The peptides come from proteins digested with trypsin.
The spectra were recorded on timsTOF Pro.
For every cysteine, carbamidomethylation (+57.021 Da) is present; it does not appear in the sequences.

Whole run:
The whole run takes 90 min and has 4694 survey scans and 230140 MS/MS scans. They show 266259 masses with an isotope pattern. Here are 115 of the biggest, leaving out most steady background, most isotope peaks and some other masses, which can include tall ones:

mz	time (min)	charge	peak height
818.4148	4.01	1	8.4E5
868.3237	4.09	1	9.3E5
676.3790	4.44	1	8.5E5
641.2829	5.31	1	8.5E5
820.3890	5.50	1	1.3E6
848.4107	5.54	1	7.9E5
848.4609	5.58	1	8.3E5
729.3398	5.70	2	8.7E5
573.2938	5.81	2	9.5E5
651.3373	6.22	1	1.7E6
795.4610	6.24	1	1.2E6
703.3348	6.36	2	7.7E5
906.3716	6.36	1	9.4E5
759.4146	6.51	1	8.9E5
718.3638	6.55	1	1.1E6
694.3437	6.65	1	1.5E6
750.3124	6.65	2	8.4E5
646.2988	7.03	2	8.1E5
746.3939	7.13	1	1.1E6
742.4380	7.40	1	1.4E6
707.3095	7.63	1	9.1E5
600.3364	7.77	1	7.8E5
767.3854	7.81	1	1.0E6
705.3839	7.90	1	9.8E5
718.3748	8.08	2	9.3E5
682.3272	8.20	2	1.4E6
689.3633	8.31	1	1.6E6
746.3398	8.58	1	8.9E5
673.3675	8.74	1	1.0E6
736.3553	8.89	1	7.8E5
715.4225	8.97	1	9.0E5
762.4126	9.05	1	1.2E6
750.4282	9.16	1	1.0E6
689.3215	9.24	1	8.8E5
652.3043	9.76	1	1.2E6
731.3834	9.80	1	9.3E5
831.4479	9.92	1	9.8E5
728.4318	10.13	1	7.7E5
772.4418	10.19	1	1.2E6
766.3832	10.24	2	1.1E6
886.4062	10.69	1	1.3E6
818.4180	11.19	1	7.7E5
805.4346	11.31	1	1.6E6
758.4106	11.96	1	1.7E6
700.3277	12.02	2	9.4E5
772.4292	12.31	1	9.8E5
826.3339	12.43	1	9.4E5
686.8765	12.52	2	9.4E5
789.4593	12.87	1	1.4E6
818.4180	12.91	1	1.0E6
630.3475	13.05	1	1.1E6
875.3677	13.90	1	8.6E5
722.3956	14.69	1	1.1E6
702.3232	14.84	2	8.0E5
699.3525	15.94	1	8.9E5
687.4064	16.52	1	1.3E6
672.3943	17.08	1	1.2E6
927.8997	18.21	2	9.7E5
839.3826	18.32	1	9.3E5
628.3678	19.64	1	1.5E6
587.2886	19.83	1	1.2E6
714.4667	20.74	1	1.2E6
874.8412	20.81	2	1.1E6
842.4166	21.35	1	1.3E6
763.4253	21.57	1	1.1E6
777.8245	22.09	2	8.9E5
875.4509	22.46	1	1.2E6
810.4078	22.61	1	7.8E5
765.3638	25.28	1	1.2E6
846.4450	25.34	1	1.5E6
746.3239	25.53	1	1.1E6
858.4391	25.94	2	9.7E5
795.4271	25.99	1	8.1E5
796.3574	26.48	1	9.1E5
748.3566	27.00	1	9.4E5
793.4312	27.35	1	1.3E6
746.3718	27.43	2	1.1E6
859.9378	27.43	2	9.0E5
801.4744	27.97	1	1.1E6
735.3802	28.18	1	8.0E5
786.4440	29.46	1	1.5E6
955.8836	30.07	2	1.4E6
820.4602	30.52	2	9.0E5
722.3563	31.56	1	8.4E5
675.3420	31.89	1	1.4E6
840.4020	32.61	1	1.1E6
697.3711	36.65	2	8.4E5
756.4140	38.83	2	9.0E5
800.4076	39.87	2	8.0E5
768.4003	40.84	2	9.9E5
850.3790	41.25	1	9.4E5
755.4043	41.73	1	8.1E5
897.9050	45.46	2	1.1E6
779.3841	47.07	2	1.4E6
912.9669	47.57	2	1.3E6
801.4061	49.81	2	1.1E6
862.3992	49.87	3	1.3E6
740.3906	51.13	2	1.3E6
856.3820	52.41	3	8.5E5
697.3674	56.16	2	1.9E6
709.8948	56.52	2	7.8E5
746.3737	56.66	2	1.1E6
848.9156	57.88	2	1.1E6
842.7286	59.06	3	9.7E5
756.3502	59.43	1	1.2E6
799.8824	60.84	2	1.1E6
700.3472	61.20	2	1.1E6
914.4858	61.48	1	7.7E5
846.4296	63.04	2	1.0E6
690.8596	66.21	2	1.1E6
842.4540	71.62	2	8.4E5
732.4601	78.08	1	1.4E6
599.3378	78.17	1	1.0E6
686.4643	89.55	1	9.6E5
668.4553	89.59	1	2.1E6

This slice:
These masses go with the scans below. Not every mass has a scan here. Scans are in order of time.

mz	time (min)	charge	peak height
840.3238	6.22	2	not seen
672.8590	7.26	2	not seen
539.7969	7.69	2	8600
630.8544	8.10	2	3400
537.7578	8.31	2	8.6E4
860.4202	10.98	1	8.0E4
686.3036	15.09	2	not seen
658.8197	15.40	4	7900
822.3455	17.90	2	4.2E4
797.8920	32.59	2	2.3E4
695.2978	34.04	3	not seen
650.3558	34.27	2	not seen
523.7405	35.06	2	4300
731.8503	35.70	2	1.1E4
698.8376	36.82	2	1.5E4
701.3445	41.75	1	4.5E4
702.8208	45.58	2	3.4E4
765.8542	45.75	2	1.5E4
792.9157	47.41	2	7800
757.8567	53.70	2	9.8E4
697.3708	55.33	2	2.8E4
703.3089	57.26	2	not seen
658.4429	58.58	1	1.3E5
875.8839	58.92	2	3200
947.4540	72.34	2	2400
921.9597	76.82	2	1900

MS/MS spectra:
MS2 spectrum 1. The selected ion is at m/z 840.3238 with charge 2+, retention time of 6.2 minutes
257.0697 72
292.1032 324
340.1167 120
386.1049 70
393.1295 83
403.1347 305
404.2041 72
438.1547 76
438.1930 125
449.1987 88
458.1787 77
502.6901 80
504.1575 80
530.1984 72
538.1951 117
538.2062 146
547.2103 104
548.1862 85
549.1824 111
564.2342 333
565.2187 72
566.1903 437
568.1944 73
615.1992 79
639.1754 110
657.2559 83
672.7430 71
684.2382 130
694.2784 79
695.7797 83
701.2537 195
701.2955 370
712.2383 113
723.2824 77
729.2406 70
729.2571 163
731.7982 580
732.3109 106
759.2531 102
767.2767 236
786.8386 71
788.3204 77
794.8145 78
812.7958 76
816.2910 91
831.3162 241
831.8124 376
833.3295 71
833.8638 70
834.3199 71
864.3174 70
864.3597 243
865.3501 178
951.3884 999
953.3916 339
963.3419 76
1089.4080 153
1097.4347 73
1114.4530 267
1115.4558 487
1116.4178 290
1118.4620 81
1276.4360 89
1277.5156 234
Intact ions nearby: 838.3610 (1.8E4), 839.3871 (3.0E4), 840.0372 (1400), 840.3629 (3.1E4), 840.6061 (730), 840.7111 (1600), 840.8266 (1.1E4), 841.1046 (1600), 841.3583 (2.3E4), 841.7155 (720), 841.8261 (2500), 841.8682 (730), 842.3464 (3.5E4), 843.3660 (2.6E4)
Interpretation: GCGQYYSYHCQEK
Conf.: 0.99
Other candidates: none
Fragment assignments: 951.3884: y7, 731.7982: y11(2+), 566.1903: b5, 831.8124: p-NH3(2+), 701.2955: y5, 564.2342: y4, 403.1347: b4, 1116.4178: b9, 1114.4530: y8, 864.3597: y6, 831.3162: p-H2O(2+), 767.2767: b12(2+), 1277.5156: y9, 729.2571: b6, 712.2383: b6-NH3, 547.2103: y4-NH3, 816.2910: b7, 1276.4360: b10, 548.1862: b5-H2O, 694.2784: y10-H2O(2+), 723.2824: y11-NH3(2+), 1097.4347: y8-NH3, 404.2041: y3, 257.0697: b3-H2O, 386.1049: b4-NH3

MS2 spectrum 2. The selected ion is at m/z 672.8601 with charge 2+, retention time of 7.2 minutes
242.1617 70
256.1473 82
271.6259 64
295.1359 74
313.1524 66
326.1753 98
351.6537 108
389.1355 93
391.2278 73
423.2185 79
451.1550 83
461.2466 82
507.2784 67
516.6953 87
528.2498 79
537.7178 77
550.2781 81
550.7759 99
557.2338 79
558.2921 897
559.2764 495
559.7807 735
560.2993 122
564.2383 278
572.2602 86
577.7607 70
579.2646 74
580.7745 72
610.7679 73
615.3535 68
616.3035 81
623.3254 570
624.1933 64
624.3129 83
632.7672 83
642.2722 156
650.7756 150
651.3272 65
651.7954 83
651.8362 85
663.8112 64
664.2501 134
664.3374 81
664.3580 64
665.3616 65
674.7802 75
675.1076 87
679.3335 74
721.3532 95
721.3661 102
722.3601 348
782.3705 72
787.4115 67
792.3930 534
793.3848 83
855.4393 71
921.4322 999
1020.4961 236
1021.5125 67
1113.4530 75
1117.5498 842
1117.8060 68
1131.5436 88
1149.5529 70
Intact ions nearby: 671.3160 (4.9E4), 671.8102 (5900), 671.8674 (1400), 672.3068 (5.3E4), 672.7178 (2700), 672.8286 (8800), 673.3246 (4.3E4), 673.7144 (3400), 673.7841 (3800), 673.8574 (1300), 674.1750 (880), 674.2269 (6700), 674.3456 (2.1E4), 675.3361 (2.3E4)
Interpretation: VKPVEAYPGTQR
Conf.: 0.99
Other candidates: none
Fragment assignments: 921.4322: y8, 558.2921: y5, 1117.5498: y10, 623.3254: y11(2+), 792.3930: y7, 559.2764: y10(2+), 1020.4961: y9, 721.3661: y6, 550.7759: y10-H2O(2+)+i, 461.2466: y4, 664.3374: p-NH3(2+), 550.2781: y10-H2O(2+)

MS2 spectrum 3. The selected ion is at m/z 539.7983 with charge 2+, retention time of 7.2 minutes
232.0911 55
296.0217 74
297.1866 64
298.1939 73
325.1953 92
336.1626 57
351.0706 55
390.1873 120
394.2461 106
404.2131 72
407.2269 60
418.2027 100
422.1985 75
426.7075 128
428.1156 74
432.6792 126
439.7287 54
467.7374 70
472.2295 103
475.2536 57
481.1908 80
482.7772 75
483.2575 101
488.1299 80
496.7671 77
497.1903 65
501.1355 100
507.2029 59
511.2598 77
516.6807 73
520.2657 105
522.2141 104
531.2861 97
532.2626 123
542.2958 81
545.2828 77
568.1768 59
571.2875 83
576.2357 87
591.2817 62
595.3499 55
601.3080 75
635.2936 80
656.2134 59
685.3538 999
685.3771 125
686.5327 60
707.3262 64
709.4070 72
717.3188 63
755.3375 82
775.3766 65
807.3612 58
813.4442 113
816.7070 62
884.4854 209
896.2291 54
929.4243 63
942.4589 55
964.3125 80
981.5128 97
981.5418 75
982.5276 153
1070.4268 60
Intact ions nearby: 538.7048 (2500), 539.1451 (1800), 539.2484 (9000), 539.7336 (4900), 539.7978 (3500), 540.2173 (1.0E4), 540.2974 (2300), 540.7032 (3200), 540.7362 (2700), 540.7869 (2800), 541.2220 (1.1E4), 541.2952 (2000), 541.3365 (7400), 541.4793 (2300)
Interpretation: PPAKPPSTQR
Conf.: 0.70
Other candidates: none
Fragment assignments: 685.3538: y6, 884.4854: y8, 813.4442: y7, 394.2461: b4, 531.2861: p-NH3(2+), 571.2875: y5-NH3, 981.5418: y9, 404.2131: y3, 297.1866: internal PAK, 407.2269: y7(2+)

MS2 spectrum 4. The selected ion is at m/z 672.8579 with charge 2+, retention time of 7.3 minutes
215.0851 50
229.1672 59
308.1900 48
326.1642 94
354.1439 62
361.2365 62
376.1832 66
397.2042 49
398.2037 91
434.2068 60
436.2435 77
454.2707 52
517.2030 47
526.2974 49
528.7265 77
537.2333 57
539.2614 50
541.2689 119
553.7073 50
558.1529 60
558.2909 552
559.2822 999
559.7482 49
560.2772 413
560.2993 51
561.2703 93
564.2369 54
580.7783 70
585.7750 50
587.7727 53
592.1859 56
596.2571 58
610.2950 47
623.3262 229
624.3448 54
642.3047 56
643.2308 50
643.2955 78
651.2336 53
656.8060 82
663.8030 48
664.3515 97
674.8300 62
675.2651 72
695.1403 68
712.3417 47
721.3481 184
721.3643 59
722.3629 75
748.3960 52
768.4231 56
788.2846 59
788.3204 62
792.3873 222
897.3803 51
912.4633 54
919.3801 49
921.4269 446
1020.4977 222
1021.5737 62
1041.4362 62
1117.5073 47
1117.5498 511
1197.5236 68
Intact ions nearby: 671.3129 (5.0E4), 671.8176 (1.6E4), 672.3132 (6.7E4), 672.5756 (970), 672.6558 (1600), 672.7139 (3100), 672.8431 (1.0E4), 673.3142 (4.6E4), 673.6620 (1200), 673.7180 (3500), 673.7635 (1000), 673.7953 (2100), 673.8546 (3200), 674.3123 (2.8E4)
Same precursor as scan 2 and at about the same time. Recurring here: scan 2's y5, y6, y7, y8, y9, y10, y10(2+) and y11(2+).
Interpretation: VKPVEAYPGTQR
Conf.: 0.99
Other candidates: none
Fragment assignments: 559.2822: y10(2+), 558.2909: y5, 1117.5498: y10, 921.4269: y8, 623.3262: y11(2+), 792.3873: y7, 1020.4977: y9, 541.2689: y5-NH3, 664.3515: p-NH3(2+), 326.1642: internal PVE, 721.3643: y6, 397.2042: internal PVEA, 308.1900: b3-NH3

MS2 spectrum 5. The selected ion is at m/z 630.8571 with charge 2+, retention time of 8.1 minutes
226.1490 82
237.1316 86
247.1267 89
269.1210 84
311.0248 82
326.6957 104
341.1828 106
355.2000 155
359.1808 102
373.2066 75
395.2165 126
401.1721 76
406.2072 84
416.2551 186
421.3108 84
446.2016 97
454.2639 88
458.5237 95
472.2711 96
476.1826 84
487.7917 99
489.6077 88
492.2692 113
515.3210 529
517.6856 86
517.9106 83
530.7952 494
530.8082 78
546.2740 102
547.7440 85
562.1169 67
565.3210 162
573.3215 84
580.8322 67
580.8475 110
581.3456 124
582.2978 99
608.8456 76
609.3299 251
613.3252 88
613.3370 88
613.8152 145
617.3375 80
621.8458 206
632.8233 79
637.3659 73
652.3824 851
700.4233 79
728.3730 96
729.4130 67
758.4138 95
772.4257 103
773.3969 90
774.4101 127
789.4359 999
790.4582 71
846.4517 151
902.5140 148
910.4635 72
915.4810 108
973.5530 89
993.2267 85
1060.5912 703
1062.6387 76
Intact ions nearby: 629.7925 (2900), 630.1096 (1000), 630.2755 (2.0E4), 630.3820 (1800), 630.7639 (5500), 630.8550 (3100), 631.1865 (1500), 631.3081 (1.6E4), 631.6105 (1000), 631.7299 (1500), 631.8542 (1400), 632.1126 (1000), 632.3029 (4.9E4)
Interpretation: TVSALHHVLQR
Conf.: 0.99
Other candidates: none
Fragment assignments: 789.4359: y6, 652.3824: y5, 1060.5912: y9, 515.3210: y4, 609.3299: b6, 621.8458: p-H2O(2+), 416.2551: y3, 902.5140: y7, 395.2165: y6(2+), 341.1828: b4-H2O, 326.6957: y5(2+), 772.4257: y6-NH3, 472.2711: b5, 728.3730: b7-H2O, 973.5530: y8, 454.2639: b5-H2O, 237.1316: internal HV, 530.8082: y9(2+)

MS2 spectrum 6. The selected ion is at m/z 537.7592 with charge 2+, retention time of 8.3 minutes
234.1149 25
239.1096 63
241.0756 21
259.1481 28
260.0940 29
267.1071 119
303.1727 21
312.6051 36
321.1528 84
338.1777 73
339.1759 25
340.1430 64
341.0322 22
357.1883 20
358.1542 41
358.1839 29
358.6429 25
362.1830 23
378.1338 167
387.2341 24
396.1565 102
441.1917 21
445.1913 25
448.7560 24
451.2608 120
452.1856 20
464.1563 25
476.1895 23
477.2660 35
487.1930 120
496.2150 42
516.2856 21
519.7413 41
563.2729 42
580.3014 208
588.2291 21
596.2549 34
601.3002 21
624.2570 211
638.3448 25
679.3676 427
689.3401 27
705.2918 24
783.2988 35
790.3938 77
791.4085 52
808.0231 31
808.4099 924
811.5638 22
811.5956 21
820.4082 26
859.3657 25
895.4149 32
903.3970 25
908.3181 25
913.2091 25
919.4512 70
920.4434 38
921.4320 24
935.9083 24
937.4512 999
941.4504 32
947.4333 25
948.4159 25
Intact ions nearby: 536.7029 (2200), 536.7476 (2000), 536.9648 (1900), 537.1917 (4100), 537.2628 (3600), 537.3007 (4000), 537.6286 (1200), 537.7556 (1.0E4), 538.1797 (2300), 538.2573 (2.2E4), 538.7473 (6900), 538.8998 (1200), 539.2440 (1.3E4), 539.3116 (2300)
Interpretation: HEEVEIYR
Conf.: 0.99
Other candidates: none
Fragment assignments: 937.4512: y7, 808.4099: y6, 679.3676: y5, 624.2570: b5, 580.3014: y4, 378.1338: b3-H2O, 451.2608: y3, 267.1071: b2, 321.1528: y2-NH3, 790.3938: y6-H2O, 338.1777: y2, 239.1096: a2, 563.2729: y4-NH3, 358.1542: internal EEV

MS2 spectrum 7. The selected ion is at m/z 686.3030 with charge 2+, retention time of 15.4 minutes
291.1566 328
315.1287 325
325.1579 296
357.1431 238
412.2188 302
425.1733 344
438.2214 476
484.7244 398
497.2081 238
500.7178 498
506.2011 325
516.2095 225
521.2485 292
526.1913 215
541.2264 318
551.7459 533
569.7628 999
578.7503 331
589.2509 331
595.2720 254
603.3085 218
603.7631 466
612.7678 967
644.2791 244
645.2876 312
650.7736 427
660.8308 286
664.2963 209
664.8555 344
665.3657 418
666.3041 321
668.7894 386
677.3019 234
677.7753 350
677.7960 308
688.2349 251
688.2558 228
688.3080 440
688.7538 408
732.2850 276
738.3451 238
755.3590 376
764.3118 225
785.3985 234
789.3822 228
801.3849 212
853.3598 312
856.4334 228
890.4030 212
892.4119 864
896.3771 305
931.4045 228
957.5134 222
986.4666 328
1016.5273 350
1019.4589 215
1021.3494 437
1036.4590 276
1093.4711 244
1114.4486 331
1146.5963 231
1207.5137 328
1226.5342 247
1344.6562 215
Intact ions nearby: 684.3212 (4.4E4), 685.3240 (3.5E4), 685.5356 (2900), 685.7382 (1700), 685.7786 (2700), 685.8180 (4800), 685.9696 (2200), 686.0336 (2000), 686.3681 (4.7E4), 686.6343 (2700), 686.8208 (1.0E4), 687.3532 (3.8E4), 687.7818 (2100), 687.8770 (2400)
Interpretation: FSTSGHAYTDTGK
Conf.: 0.99
Other candidates: none
Fragment assignments: 612.7678: y12(2+), 892.4119: y8, 603.7631: y12-H2O(2+), 688.3080: b7, 755.3590: y7, 1207.5137: b12-H2O, 666.3041: y6-H2O, 677.7960: p-NH3(2+), 521.2485: y5, 1036.4590: y10, 738.3451: y7-NH3, 677.3019: p-H2O(2+), 931.4045: y9-H2O, 1019.4589: y10-NH3

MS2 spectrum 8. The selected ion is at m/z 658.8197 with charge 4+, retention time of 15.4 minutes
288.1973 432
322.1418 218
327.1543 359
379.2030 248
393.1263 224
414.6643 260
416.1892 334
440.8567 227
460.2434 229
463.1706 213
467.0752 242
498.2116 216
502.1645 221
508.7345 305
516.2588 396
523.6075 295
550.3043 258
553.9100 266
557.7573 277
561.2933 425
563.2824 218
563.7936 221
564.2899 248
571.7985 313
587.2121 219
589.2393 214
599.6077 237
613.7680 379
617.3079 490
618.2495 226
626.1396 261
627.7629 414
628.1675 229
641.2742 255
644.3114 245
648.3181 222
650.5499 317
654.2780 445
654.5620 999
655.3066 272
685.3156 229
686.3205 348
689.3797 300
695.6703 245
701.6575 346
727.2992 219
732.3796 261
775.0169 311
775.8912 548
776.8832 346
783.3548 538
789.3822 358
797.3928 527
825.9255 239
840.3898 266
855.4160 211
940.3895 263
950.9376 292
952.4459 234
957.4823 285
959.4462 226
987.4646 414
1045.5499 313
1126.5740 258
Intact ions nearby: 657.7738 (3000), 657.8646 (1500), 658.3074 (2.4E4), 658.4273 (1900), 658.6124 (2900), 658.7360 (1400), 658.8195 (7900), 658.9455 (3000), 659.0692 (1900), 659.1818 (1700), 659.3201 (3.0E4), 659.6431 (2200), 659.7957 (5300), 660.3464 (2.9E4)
Interpretation: IHQHTCYVGEQHPALEK(+43.01)TGDLR
Conf.: 0.35
Other candidates: none
Fragment assignments: 654.5620: p-NH3(4+), 797.3928: y14(2+), 617.3079: b5, 288.1973: y2, 561.2933: y5, 516.2588: b4, 571.7985: y10(2+), 1045.5499: y9, 950.9376: b16(2+), 957.4823: y8-NH3, 840.3898: y21(3+), 940.3895: b7, 732.3796: y6, 379.2030: b3, 460.2434: y4, 563.2824: y10-NH3(2+)

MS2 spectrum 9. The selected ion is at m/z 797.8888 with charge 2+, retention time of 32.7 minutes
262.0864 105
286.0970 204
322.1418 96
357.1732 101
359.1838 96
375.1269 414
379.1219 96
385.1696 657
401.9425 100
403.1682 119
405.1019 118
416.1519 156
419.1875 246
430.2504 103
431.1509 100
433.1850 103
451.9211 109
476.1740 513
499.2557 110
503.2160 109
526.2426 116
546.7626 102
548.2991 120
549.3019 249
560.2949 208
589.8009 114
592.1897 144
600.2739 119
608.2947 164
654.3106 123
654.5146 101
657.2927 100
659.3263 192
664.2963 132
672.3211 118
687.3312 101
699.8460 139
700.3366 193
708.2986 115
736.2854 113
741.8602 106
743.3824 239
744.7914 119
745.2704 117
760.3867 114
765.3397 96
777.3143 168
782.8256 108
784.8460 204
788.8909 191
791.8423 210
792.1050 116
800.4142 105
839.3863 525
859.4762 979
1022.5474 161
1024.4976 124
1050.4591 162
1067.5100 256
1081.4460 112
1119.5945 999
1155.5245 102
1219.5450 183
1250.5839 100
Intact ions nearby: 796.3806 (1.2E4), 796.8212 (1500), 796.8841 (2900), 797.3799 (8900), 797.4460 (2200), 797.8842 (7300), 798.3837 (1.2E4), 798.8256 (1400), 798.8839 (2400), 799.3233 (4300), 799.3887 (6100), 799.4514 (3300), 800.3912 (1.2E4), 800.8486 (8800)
Interpretation: VDCTPYPTISSINK
Conf.: 0.90
Other candidates: none
Fragment assignments: 1119.5945: y10, 859.4762: y8, 476.1740: b4, 375.1269: b3, 560.2949: y10(2+), 659.3263: internal PYPTIS, 788.8909: p-H2O(2+), 1022.5474: y9, 548.2991: y5, 736.2854: b6, 430.2504: y8(2+)

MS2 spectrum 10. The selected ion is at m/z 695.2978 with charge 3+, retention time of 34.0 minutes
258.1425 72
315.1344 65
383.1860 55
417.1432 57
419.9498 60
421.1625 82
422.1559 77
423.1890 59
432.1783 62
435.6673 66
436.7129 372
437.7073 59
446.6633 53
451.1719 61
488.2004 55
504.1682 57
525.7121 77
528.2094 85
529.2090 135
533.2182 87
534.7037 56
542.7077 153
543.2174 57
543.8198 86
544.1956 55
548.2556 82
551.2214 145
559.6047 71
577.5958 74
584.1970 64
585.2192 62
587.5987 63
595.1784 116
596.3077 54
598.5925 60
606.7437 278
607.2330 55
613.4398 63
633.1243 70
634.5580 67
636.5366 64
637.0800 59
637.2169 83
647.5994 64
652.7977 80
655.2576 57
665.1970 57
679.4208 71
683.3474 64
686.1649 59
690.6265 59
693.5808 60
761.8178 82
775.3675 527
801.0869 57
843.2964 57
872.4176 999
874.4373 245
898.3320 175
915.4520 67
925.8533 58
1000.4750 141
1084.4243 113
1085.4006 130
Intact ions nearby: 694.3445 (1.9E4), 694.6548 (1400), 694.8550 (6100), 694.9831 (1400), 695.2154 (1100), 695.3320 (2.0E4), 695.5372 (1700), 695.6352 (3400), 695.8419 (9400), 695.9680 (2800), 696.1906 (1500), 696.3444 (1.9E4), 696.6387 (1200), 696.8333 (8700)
Interpretation: HCHCVFGWQPPTCELR
Conf.: 0.90
Other candidates: none
Fragment assignments: 872.4176: y7, 775.3675: y6, 436.7129: y7(2+), 898.3320: b7, 542.7077: b8(2+), 1000.4750: y8, 595.1784: b4, 421.1625: b6(2+), 417.1432: b3-H2O, 655.2576: b10(2+)

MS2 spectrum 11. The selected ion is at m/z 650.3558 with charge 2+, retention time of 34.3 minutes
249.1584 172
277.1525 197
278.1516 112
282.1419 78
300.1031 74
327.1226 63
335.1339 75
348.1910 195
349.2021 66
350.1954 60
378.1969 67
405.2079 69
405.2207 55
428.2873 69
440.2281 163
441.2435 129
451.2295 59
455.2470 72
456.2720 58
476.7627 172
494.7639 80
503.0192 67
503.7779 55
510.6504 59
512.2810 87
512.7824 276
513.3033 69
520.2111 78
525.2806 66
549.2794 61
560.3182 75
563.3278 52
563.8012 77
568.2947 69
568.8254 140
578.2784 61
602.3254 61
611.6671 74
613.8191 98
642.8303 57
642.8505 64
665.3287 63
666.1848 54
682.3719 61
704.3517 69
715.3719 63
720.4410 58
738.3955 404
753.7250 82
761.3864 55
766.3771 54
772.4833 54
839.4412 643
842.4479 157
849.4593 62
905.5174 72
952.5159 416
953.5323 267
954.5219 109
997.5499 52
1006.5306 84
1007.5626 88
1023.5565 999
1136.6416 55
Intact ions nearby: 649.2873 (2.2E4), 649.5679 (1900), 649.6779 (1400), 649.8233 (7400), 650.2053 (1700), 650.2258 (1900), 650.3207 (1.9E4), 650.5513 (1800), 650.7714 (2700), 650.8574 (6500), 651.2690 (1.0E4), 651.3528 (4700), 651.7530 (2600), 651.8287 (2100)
Interpretation: YIALTGLQHAGR
Conf.: 0.99
Other candidates: none
Fragment assignments: 1023.5565: y10, 839.4412: y8, 952.5159: y9, 738.3955: y7, 277.1525: b2, 348.1910: b3, 476.7627: y9(2+), 249.1584: a2, 440.2281: y4, 568.8254: y11(2+), 512.2810: y10(2+), 1006.5306: y10-NH3, 560.3182: y11-NH3(2+), 568.2947: y5, 1136.6416: y11, 503.7779: y10-NH3(2+), 997.5499: b9

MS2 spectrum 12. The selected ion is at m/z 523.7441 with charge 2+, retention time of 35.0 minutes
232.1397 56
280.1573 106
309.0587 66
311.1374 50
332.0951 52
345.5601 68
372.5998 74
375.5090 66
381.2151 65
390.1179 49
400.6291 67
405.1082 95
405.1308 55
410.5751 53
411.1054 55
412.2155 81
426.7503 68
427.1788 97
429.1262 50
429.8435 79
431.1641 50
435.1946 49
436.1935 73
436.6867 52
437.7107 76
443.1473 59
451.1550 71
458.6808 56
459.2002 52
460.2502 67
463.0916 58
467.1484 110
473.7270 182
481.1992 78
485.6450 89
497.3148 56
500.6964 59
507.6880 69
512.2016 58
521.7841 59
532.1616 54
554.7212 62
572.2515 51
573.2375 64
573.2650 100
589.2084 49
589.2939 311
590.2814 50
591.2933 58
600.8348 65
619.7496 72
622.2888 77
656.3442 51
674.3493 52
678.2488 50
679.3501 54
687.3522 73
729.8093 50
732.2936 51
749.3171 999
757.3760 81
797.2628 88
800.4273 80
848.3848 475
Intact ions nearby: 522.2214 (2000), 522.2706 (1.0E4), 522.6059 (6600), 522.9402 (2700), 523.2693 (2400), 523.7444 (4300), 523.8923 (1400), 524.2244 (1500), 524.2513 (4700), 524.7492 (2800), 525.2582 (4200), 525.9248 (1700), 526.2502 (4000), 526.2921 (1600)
Interpretation: TPVCEDIGR
Conf.: 0.99
Other candidates: none
Fragment assignments: 749.3171: y6, 848.3848: y7, 589.2939: y5, 405.1082: internal CED, 460.2502: y4, 232.1397: y2, 732.2936: y6-NH3

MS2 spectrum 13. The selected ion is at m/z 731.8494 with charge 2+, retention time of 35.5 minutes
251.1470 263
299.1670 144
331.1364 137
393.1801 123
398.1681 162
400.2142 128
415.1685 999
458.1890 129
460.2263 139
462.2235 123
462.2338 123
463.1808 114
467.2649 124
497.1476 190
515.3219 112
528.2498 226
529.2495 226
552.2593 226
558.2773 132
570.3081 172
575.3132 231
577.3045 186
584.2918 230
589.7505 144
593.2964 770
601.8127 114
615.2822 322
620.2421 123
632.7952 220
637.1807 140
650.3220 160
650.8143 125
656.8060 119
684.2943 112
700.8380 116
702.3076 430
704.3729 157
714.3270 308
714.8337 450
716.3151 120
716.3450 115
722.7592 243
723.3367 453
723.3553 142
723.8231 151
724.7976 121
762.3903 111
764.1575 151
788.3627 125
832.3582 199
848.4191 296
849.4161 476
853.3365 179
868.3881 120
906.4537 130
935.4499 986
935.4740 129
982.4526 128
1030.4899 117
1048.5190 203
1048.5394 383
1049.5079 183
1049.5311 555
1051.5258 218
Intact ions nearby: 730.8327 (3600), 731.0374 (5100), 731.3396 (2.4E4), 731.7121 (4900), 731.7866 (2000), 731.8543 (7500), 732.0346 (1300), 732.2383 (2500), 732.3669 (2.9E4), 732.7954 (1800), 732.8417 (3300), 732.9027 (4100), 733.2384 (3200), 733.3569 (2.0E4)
Interpretation: YNHLSSWLTDAR
Conf.: 0.99
Other candidates: none
Fragment assignments: 415.1685: b3, 935.4499: y8, 593.2964: y10(2+), 723.3367: p-NH3(2+), 702.3076: b6, 1048.5394: y9, 615.2822: b5, 848.4191: y7, 575.3132: y5, 584.2918: y10-H2O(2+), 528.2498: b4, 650.3220: y11(2+), 558.2773: y5-NH3, 462.2338: y4, 684.2943: b6-H2O

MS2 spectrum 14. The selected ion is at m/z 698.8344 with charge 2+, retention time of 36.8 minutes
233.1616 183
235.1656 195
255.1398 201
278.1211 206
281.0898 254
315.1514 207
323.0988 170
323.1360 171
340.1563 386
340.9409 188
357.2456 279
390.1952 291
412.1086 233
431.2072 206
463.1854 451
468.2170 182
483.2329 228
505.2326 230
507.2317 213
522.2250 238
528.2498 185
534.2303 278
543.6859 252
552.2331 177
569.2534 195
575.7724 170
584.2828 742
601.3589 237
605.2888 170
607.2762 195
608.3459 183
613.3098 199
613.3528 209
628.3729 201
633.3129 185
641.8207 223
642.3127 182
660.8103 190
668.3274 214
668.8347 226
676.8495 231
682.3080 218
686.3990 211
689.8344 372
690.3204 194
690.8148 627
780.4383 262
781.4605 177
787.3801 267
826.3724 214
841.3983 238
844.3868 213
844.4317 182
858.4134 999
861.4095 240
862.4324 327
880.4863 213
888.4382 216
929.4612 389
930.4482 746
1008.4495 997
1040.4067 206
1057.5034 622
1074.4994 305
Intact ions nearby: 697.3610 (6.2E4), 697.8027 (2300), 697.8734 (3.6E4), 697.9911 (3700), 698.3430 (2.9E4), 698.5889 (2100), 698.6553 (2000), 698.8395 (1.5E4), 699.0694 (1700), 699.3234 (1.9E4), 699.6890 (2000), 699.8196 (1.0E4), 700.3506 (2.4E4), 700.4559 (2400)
Interpretation: NPQQAASSFGPHR
Conf.: 0.99
Other candidates: none
Fragment assignments: 858.4134: y8, 584.2828: y11-H2O(2+), 1057.5034: y10, 929.4612: y9, 340.1563: b3, 689.8344: p-H2O(2+), 787.3801: y7, 522.2250: b5-NH3, 841.3983: y8-NH3, 641.8207: y12(2+), 613.3098: y5, 690.3204: p-NH3(2+), 633.3129: y12-NH3(2+), 468.2170: b4, 323.1360: b3-NH3

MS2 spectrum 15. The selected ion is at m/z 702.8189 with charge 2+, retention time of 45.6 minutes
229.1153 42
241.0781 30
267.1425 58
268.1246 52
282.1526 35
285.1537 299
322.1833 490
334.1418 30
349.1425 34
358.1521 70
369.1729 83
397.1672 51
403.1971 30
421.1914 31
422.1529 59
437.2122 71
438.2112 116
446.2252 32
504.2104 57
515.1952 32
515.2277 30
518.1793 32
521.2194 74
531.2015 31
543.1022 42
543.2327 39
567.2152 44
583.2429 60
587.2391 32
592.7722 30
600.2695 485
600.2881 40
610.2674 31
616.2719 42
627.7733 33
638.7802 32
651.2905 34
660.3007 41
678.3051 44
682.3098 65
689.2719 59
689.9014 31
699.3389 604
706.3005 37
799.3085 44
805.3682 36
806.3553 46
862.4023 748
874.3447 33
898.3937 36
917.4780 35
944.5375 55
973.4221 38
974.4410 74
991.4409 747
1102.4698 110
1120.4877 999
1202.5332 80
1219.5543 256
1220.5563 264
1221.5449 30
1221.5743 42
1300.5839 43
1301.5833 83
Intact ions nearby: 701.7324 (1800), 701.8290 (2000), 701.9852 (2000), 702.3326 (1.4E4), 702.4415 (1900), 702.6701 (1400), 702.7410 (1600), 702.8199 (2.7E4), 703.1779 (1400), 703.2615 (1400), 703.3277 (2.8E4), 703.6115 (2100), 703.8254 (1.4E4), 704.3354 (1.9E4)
Interpretation: NAVEEYVYDFR
Conf.: 0.99
Other candidates: none
Fragment assignments: 1120.4877: y8, 862.4023: y6, 991.4409: y7, 699.3389: y5, 322.1833: y2, 600.2695: y4, 285.1537: b3, 1220.5563: y9+i, 1219.5543: y9, 1102.4698: y8-H2O, 1202.5332: y9-NH3, 521.2194: internal VEEY, 437.2122: y3, 682.3098: y5-NH3, 583.2429: y4-NH3, 422.1529: internal EEY, 689.2719: b6-NH3, 267.1425: b3-H2O, 268.1246: b3-NH3, 397.1672: b4-NH3, 678.3051: a6, 229.1153: internal VE, 543.2327: b5, 973.4221: y7-H2O, 706.3005: b6, 805.3682: b7

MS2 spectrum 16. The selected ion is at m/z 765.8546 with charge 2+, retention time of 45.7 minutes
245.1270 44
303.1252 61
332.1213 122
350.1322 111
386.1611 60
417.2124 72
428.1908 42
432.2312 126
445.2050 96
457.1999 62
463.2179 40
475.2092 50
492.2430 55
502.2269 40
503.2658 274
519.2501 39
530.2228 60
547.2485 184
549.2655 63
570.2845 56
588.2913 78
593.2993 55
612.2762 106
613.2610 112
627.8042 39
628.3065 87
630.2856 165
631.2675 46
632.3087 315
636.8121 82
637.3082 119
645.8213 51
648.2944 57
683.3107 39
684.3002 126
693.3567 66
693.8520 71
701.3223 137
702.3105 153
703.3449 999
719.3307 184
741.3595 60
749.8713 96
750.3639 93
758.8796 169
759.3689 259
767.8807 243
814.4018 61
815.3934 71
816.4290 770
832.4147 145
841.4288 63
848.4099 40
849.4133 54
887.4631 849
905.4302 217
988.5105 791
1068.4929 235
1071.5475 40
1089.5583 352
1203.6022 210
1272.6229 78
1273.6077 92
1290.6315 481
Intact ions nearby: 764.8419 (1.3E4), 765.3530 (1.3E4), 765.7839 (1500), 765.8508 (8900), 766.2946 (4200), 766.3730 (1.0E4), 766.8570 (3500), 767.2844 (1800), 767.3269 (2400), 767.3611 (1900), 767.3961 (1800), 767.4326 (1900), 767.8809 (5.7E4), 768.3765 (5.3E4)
Interpretation: DFSIYGGELGPTM(+15.99)K
Conf.: 0.90
Other candidates: none
Fragment assignments: 1068.4929: y10, 905.4302: y9, 332.1213: b3-H2O, 350.1322: b3, 445.2050: b4-H2O, 549.2655: y5, 841.4288: y9-CH4SO, 492.2430: y4, 463.2179: b4, 848.4099: y8

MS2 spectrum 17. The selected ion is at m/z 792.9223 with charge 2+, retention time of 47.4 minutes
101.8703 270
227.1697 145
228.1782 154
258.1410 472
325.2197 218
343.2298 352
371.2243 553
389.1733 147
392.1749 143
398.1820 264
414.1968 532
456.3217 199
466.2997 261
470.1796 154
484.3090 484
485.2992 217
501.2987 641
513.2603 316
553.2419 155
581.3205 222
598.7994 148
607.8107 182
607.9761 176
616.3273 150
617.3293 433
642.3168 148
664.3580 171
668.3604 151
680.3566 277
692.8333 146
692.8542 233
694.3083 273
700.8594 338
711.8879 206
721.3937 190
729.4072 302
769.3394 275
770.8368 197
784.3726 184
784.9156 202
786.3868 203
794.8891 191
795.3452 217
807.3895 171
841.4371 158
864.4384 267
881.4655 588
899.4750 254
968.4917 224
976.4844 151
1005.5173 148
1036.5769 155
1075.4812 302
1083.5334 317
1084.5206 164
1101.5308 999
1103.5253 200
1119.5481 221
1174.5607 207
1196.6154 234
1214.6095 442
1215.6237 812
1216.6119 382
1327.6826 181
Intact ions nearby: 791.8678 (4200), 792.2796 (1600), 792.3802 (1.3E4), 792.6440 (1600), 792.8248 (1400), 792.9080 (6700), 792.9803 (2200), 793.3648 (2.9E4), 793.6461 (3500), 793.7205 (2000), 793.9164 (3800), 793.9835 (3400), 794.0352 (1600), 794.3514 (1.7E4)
Interpretation: GSLLIDSST(-18.01)IDPAVSK
Conf.: 0.50
Other candidates: GSLLIDSS(-18.01)TIDPAVSK (prob. 0.35)
The site of the modification is ambiguous.
Fragment assignments (top candidate): 1101.5308: y11, 501.2987: y5, 881.4655: y9-H2O, 371.2243: b4, 484.3090: b5, 258.1410: b3, 1214.6095: y12, 343.2298: a4, 729.4072: y7, 466.2997: b5-H2O, 899.4750: y9, 1196.6154: y12-H2O, 968.4917: y10-H2O, 581.3205: b6-H2O, 711.8879: y14-H2O(2+), 607.8107: y12(2+), 664.3580: y13(2+), 668.3604: b7-H2O, 616.3273: y6

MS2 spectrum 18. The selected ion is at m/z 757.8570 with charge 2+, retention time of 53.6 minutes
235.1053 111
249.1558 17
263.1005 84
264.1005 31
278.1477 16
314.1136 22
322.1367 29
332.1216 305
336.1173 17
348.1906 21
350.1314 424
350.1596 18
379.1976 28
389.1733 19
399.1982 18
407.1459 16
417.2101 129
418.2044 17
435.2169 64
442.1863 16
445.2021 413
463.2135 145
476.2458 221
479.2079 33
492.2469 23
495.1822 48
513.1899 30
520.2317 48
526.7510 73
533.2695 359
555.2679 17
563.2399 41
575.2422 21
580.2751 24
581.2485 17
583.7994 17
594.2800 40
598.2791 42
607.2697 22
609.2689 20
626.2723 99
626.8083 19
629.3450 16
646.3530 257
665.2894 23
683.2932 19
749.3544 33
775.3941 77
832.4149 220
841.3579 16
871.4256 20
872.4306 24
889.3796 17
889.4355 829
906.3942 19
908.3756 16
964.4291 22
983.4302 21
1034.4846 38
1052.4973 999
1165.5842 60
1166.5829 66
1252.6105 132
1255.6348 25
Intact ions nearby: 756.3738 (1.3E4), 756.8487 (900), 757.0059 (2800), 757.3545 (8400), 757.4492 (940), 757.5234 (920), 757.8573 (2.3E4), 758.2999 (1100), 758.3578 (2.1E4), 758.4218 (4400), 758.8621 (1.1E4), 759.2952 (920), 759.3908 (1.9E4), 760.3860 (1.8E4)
Relative to scan 16, this peptide measures about 16.00 Da lighter. The peaks in common include that scan's b3 and b4. Shifted by that mass: scan 16's y4 to 476.2458, y5 to 533.2695, y8 to 832.4149, y9 to 889.4355, y10 to 1052.4973.
Interpretation: DFSIYGGELGPTMK
Conf.: 0.99
Other candidates: none
Fragment assignments: 1052.4973: y10, 889.4355: y9, 350.1314: b3, 445.2021: b4-H2O, 533.2695: y5, 332.1216: b3-H2O, 646.3530: y6, 476.2458: y4, 832.4149: y8, 463.2135: b4, 1252.6105: y12, 235.1053: a2, 626.2723: b5, 263.1005: b2, 775.3941: y7, 526.7510: y10(2+), 1166.5829: y11+i, 435.2169: a4, 1165.5842: y11, 598.2791: a5, 1034.4846: y10-H2O, 322.1367: a3, 379.1976: y3, 665.2894: b6-H2O, 964.4291: b9-H2O, 348.1906: internal FSI, 871.4256: y9-H2O, 626.8083: y12(2+), 683.2932: b6, 278.1477: y2

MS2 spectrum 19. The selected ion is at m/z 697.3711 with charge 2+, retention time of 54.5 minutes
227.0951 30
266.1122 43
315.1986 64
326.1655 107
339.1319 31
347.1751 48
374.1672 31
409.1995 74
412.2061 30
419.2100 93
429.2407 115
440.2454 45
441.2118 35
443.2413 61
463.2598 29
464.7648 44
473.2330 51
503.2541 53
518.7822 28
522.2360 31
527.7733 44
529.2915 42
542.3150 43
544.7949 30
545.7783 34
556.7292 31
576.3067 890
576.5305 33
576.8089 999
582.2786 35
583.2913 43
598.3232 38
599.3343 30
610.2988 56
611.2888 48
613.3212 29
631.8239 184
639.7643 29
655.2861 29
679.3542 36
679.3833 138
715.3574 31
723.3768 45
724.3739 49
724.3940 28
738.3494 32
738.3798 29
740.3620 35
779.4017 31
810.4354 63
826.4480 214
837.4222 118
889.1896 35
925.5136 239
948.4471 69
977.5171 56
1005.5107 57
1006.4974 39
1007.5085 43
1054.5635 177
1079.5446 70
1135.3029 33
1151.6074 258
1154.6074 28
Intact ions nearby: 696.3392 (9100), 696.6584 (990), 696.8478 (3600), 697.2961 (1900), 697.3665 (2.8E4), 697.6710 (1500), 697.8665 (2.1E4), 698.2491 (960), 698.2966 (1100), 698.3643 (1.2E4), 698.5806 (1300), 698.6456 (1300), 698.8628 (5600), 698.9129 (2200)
Interpretation: LEPEVFHLNPAK
Conf.: 0.99
Other candidates: none
Fragment assignments: 576.8089: y10(2+)+i, 576.3067: y10(2+), 1151.6074: y10, 925.5136: y8, 826.4480: y7, 631.8239: y11-H2O(2+), 1054.5635: y9, 679.3833: y6, 429.2407: y4, 326.1655: internal PEV, 1079.5446: b9, 315.1986: y3, 473.2330: internal PEVF, 723.3768: internal PEVFHL, 715.3574: b6, 463.2598: y8(2+)

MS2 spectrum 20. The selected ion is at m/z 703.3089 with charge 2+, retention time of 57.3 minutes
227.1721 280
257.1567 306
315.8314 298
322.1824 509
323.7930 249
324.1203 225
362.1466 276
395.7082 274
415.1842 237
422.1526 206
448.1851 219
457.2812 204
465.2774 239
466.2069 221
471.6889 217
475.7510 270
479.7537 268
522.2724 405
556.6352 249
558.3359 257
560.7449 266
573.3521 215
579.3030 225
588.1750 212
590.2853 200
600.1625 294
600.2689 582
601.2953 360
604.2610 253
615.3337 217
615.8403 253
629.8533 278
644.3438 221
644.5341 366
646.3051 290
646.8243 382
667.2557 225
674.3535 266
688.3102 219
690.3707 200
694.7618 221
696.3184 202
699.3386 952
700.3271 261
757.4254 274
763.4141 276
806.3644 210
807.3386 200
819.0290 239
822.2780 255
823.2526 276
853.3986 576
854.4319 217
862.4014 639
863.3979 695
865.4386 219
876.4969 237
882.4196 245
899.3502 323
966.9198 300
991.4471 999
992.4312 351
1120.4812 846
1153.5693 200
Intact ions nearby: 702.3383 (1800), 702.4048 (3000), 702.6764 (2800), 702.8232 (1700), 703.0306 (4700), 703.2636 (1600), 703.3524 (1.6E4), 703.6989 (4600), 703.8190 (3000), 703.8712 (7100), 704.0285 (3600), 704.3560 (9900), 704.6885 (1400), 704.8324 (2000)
Against scan 15, the neutral mass is about 0.98 Da heavier. The peaks in common include that scan's y2, y4, y5, y6, y7 and y8. Shifted by that mass: scan 15's b7 to 806.3644.
Interpretation: N(+0.98)AVEEYVYDFR
Conf.: 0.95
Other candidates: none
Fragment assignments: 991.4471: y7, 699.3386: y5, 1120.4812: y8, 863.3979: y6+i, 862.4014: y6, 600.2689: y4, 322.1824: y2, 560.7449: y8(2+), 415.1842: b4, 806.3644: b7, 422.1526: internal EEY

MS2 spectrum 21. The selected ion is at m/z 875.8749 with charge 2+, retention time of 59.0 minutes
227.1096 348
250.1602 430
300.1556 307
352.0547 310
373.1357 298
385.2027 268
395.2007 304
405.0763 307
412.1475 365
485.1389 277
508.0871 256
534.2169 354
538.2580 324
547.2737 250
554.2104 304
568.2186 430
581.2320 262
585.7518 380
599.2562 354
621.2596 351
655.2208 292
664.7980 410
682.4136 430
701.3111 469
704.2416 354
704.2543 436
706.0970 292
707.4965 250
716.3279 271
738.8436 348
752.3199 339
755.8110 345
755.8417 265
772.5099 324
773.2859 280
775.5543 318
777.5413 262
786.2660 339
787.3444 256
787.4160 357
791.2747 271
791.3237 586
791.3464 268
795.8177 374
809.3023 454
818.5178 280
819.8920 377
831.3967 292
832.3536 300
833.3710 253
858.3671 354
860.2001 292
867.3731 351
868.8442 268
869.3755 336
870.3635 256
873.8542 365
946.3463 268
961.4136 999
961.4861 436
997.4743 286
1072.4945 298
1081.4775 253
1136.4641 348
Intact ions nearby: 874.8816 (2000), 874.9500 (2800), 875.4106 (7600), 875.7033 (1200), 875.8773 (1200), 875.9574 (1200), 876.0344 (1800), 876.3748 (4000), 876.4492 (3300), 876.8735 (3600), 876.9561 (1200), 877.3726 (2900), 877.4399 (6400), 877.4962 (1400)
Interpretation: unknown

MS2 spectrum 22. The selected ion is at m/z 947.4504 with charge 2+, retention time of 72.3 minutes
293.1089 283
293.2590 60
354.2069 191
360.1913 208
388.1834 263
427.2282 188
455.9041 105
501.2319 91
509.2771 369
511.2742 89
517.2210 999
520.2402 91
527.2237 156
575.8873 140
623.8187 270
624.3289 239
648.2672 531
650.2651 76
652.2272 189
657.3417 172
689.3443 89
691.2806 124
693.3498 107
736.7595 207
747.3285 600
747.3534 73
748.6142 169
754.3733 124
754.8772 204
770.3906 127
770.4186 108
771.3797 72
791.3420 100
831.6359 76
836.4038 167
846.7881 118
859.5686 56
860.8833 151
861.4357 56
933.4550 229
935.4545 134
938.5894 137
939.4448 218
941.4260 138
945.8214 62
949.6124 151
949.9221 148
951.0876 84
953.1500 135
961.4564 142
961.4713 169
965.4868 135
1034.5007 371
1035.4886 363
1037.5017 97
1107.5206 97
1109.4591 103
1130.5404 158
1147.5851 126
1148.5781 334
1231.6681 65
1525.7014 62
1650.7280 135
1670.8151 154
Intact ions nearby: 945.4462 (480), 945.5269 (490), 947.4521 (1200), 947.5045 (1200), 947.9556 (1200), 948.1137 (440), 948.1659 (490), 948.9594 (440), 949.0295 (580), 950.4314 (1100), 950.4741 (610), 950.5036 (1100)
Interpretation: (-17.03)-QLYEMVLTYNFHQPK
Conf.: 0.99
Other candidates: none
Fragment assignments: 517.2210: b4, 747.3285: b6, 648.2672: b5, 1034.5007: y8, 509.2771: y4, 388.1834: b3, 933.4550: y7, 360.1913: a3, 961.4713: b8, 1130.5404: y9-NH3, 770.3906: y6, 1147.5851: y9, 1107.5206: b9-NH3, 689.3443: y11(2+)

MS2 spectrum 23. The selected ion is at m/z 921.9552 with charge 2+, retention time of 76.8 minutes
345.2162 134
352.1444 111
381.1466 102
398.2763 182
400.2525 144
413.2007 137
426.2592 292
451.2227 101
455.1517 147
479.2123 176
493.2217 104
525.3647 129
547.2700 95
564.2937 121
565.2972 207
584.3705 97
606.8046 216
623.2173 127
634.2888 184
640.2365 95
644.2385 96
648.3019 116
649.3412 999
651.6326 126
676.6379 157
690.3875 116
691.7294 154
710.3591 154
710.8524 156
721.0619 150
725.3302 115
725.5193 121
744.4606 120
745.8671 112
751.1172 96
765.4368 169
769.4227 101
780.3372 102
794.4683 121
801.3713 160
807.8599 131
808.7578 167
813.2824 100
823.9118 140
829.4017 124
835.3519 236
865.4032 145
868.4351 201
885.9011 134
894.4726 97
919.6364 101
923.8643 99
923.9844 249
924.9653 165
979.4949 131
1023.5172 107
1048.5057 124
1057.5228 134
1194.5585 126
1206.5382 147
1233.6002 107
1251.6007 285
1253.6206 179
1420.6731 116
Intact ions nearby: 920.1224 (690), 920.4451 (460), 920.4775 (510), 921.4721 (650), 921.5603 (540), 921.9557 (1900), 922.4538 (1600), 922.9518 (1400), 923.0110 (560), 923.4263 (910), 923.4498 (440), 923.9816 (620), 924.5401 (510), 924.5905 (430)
Interpretation: VSEYICLSELPFVMR
Conf.: 0.90
Other candidates: none
Fragment assignments: 649.3412: y5, 1251.6007: y10, 479.2123: b4, 865.4032: b7, 1194.5585: b10, 1420.6731: b12-H2O, 1233.6002: y10-H2O

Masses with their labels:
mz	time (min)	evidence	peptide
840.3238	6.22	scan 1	GCGQYYSYHCQEK
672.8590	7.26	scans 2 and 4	VKPVEAYPGTQR
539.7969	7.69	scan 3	PPAKPPSTQR (uncertain)
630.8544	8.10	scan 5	TVSALHHVLQR
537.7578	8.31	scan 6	HEEVEIYR
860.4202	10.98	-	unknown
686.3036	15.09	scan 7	FSTSGHAYTDTGK
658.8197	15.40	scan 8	IHQHTCYVGEQHPALEK(+43.01)TGDLR (only a guess)
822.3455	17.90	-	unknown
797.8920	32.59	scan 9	VDCTPYPTISSINK
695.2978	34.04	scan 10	HCHCVFGWQPPTCELR
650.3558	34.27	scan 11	YIALTGLQHAGR
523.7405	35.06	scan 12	TPVCEDIGR
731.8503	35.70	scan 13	YNHLSSWLTDAR
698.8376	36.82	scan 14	NPQQAASSFGPHR
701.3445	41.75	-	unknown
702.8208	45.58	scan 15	NAVEEYVYDFR
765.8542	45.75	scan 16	DFSIYGGELGPTM(+15.99)K
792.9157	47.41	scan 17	GSLLIDSST(-18.01)IDPAVSK (site uncertain)
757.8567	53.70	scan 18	DFSIYGGELGPTMK
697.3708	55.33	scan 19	LEPEVFHLNPAK
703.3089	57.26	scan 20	N(+0.98)AVEEYVYDFR
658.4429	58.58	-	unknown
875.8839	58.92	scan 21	unknown
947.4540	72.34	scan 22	(-17.03)-QLYEMVLTYNFHQPK
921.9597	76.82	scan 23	VSEYICLSELPFVMR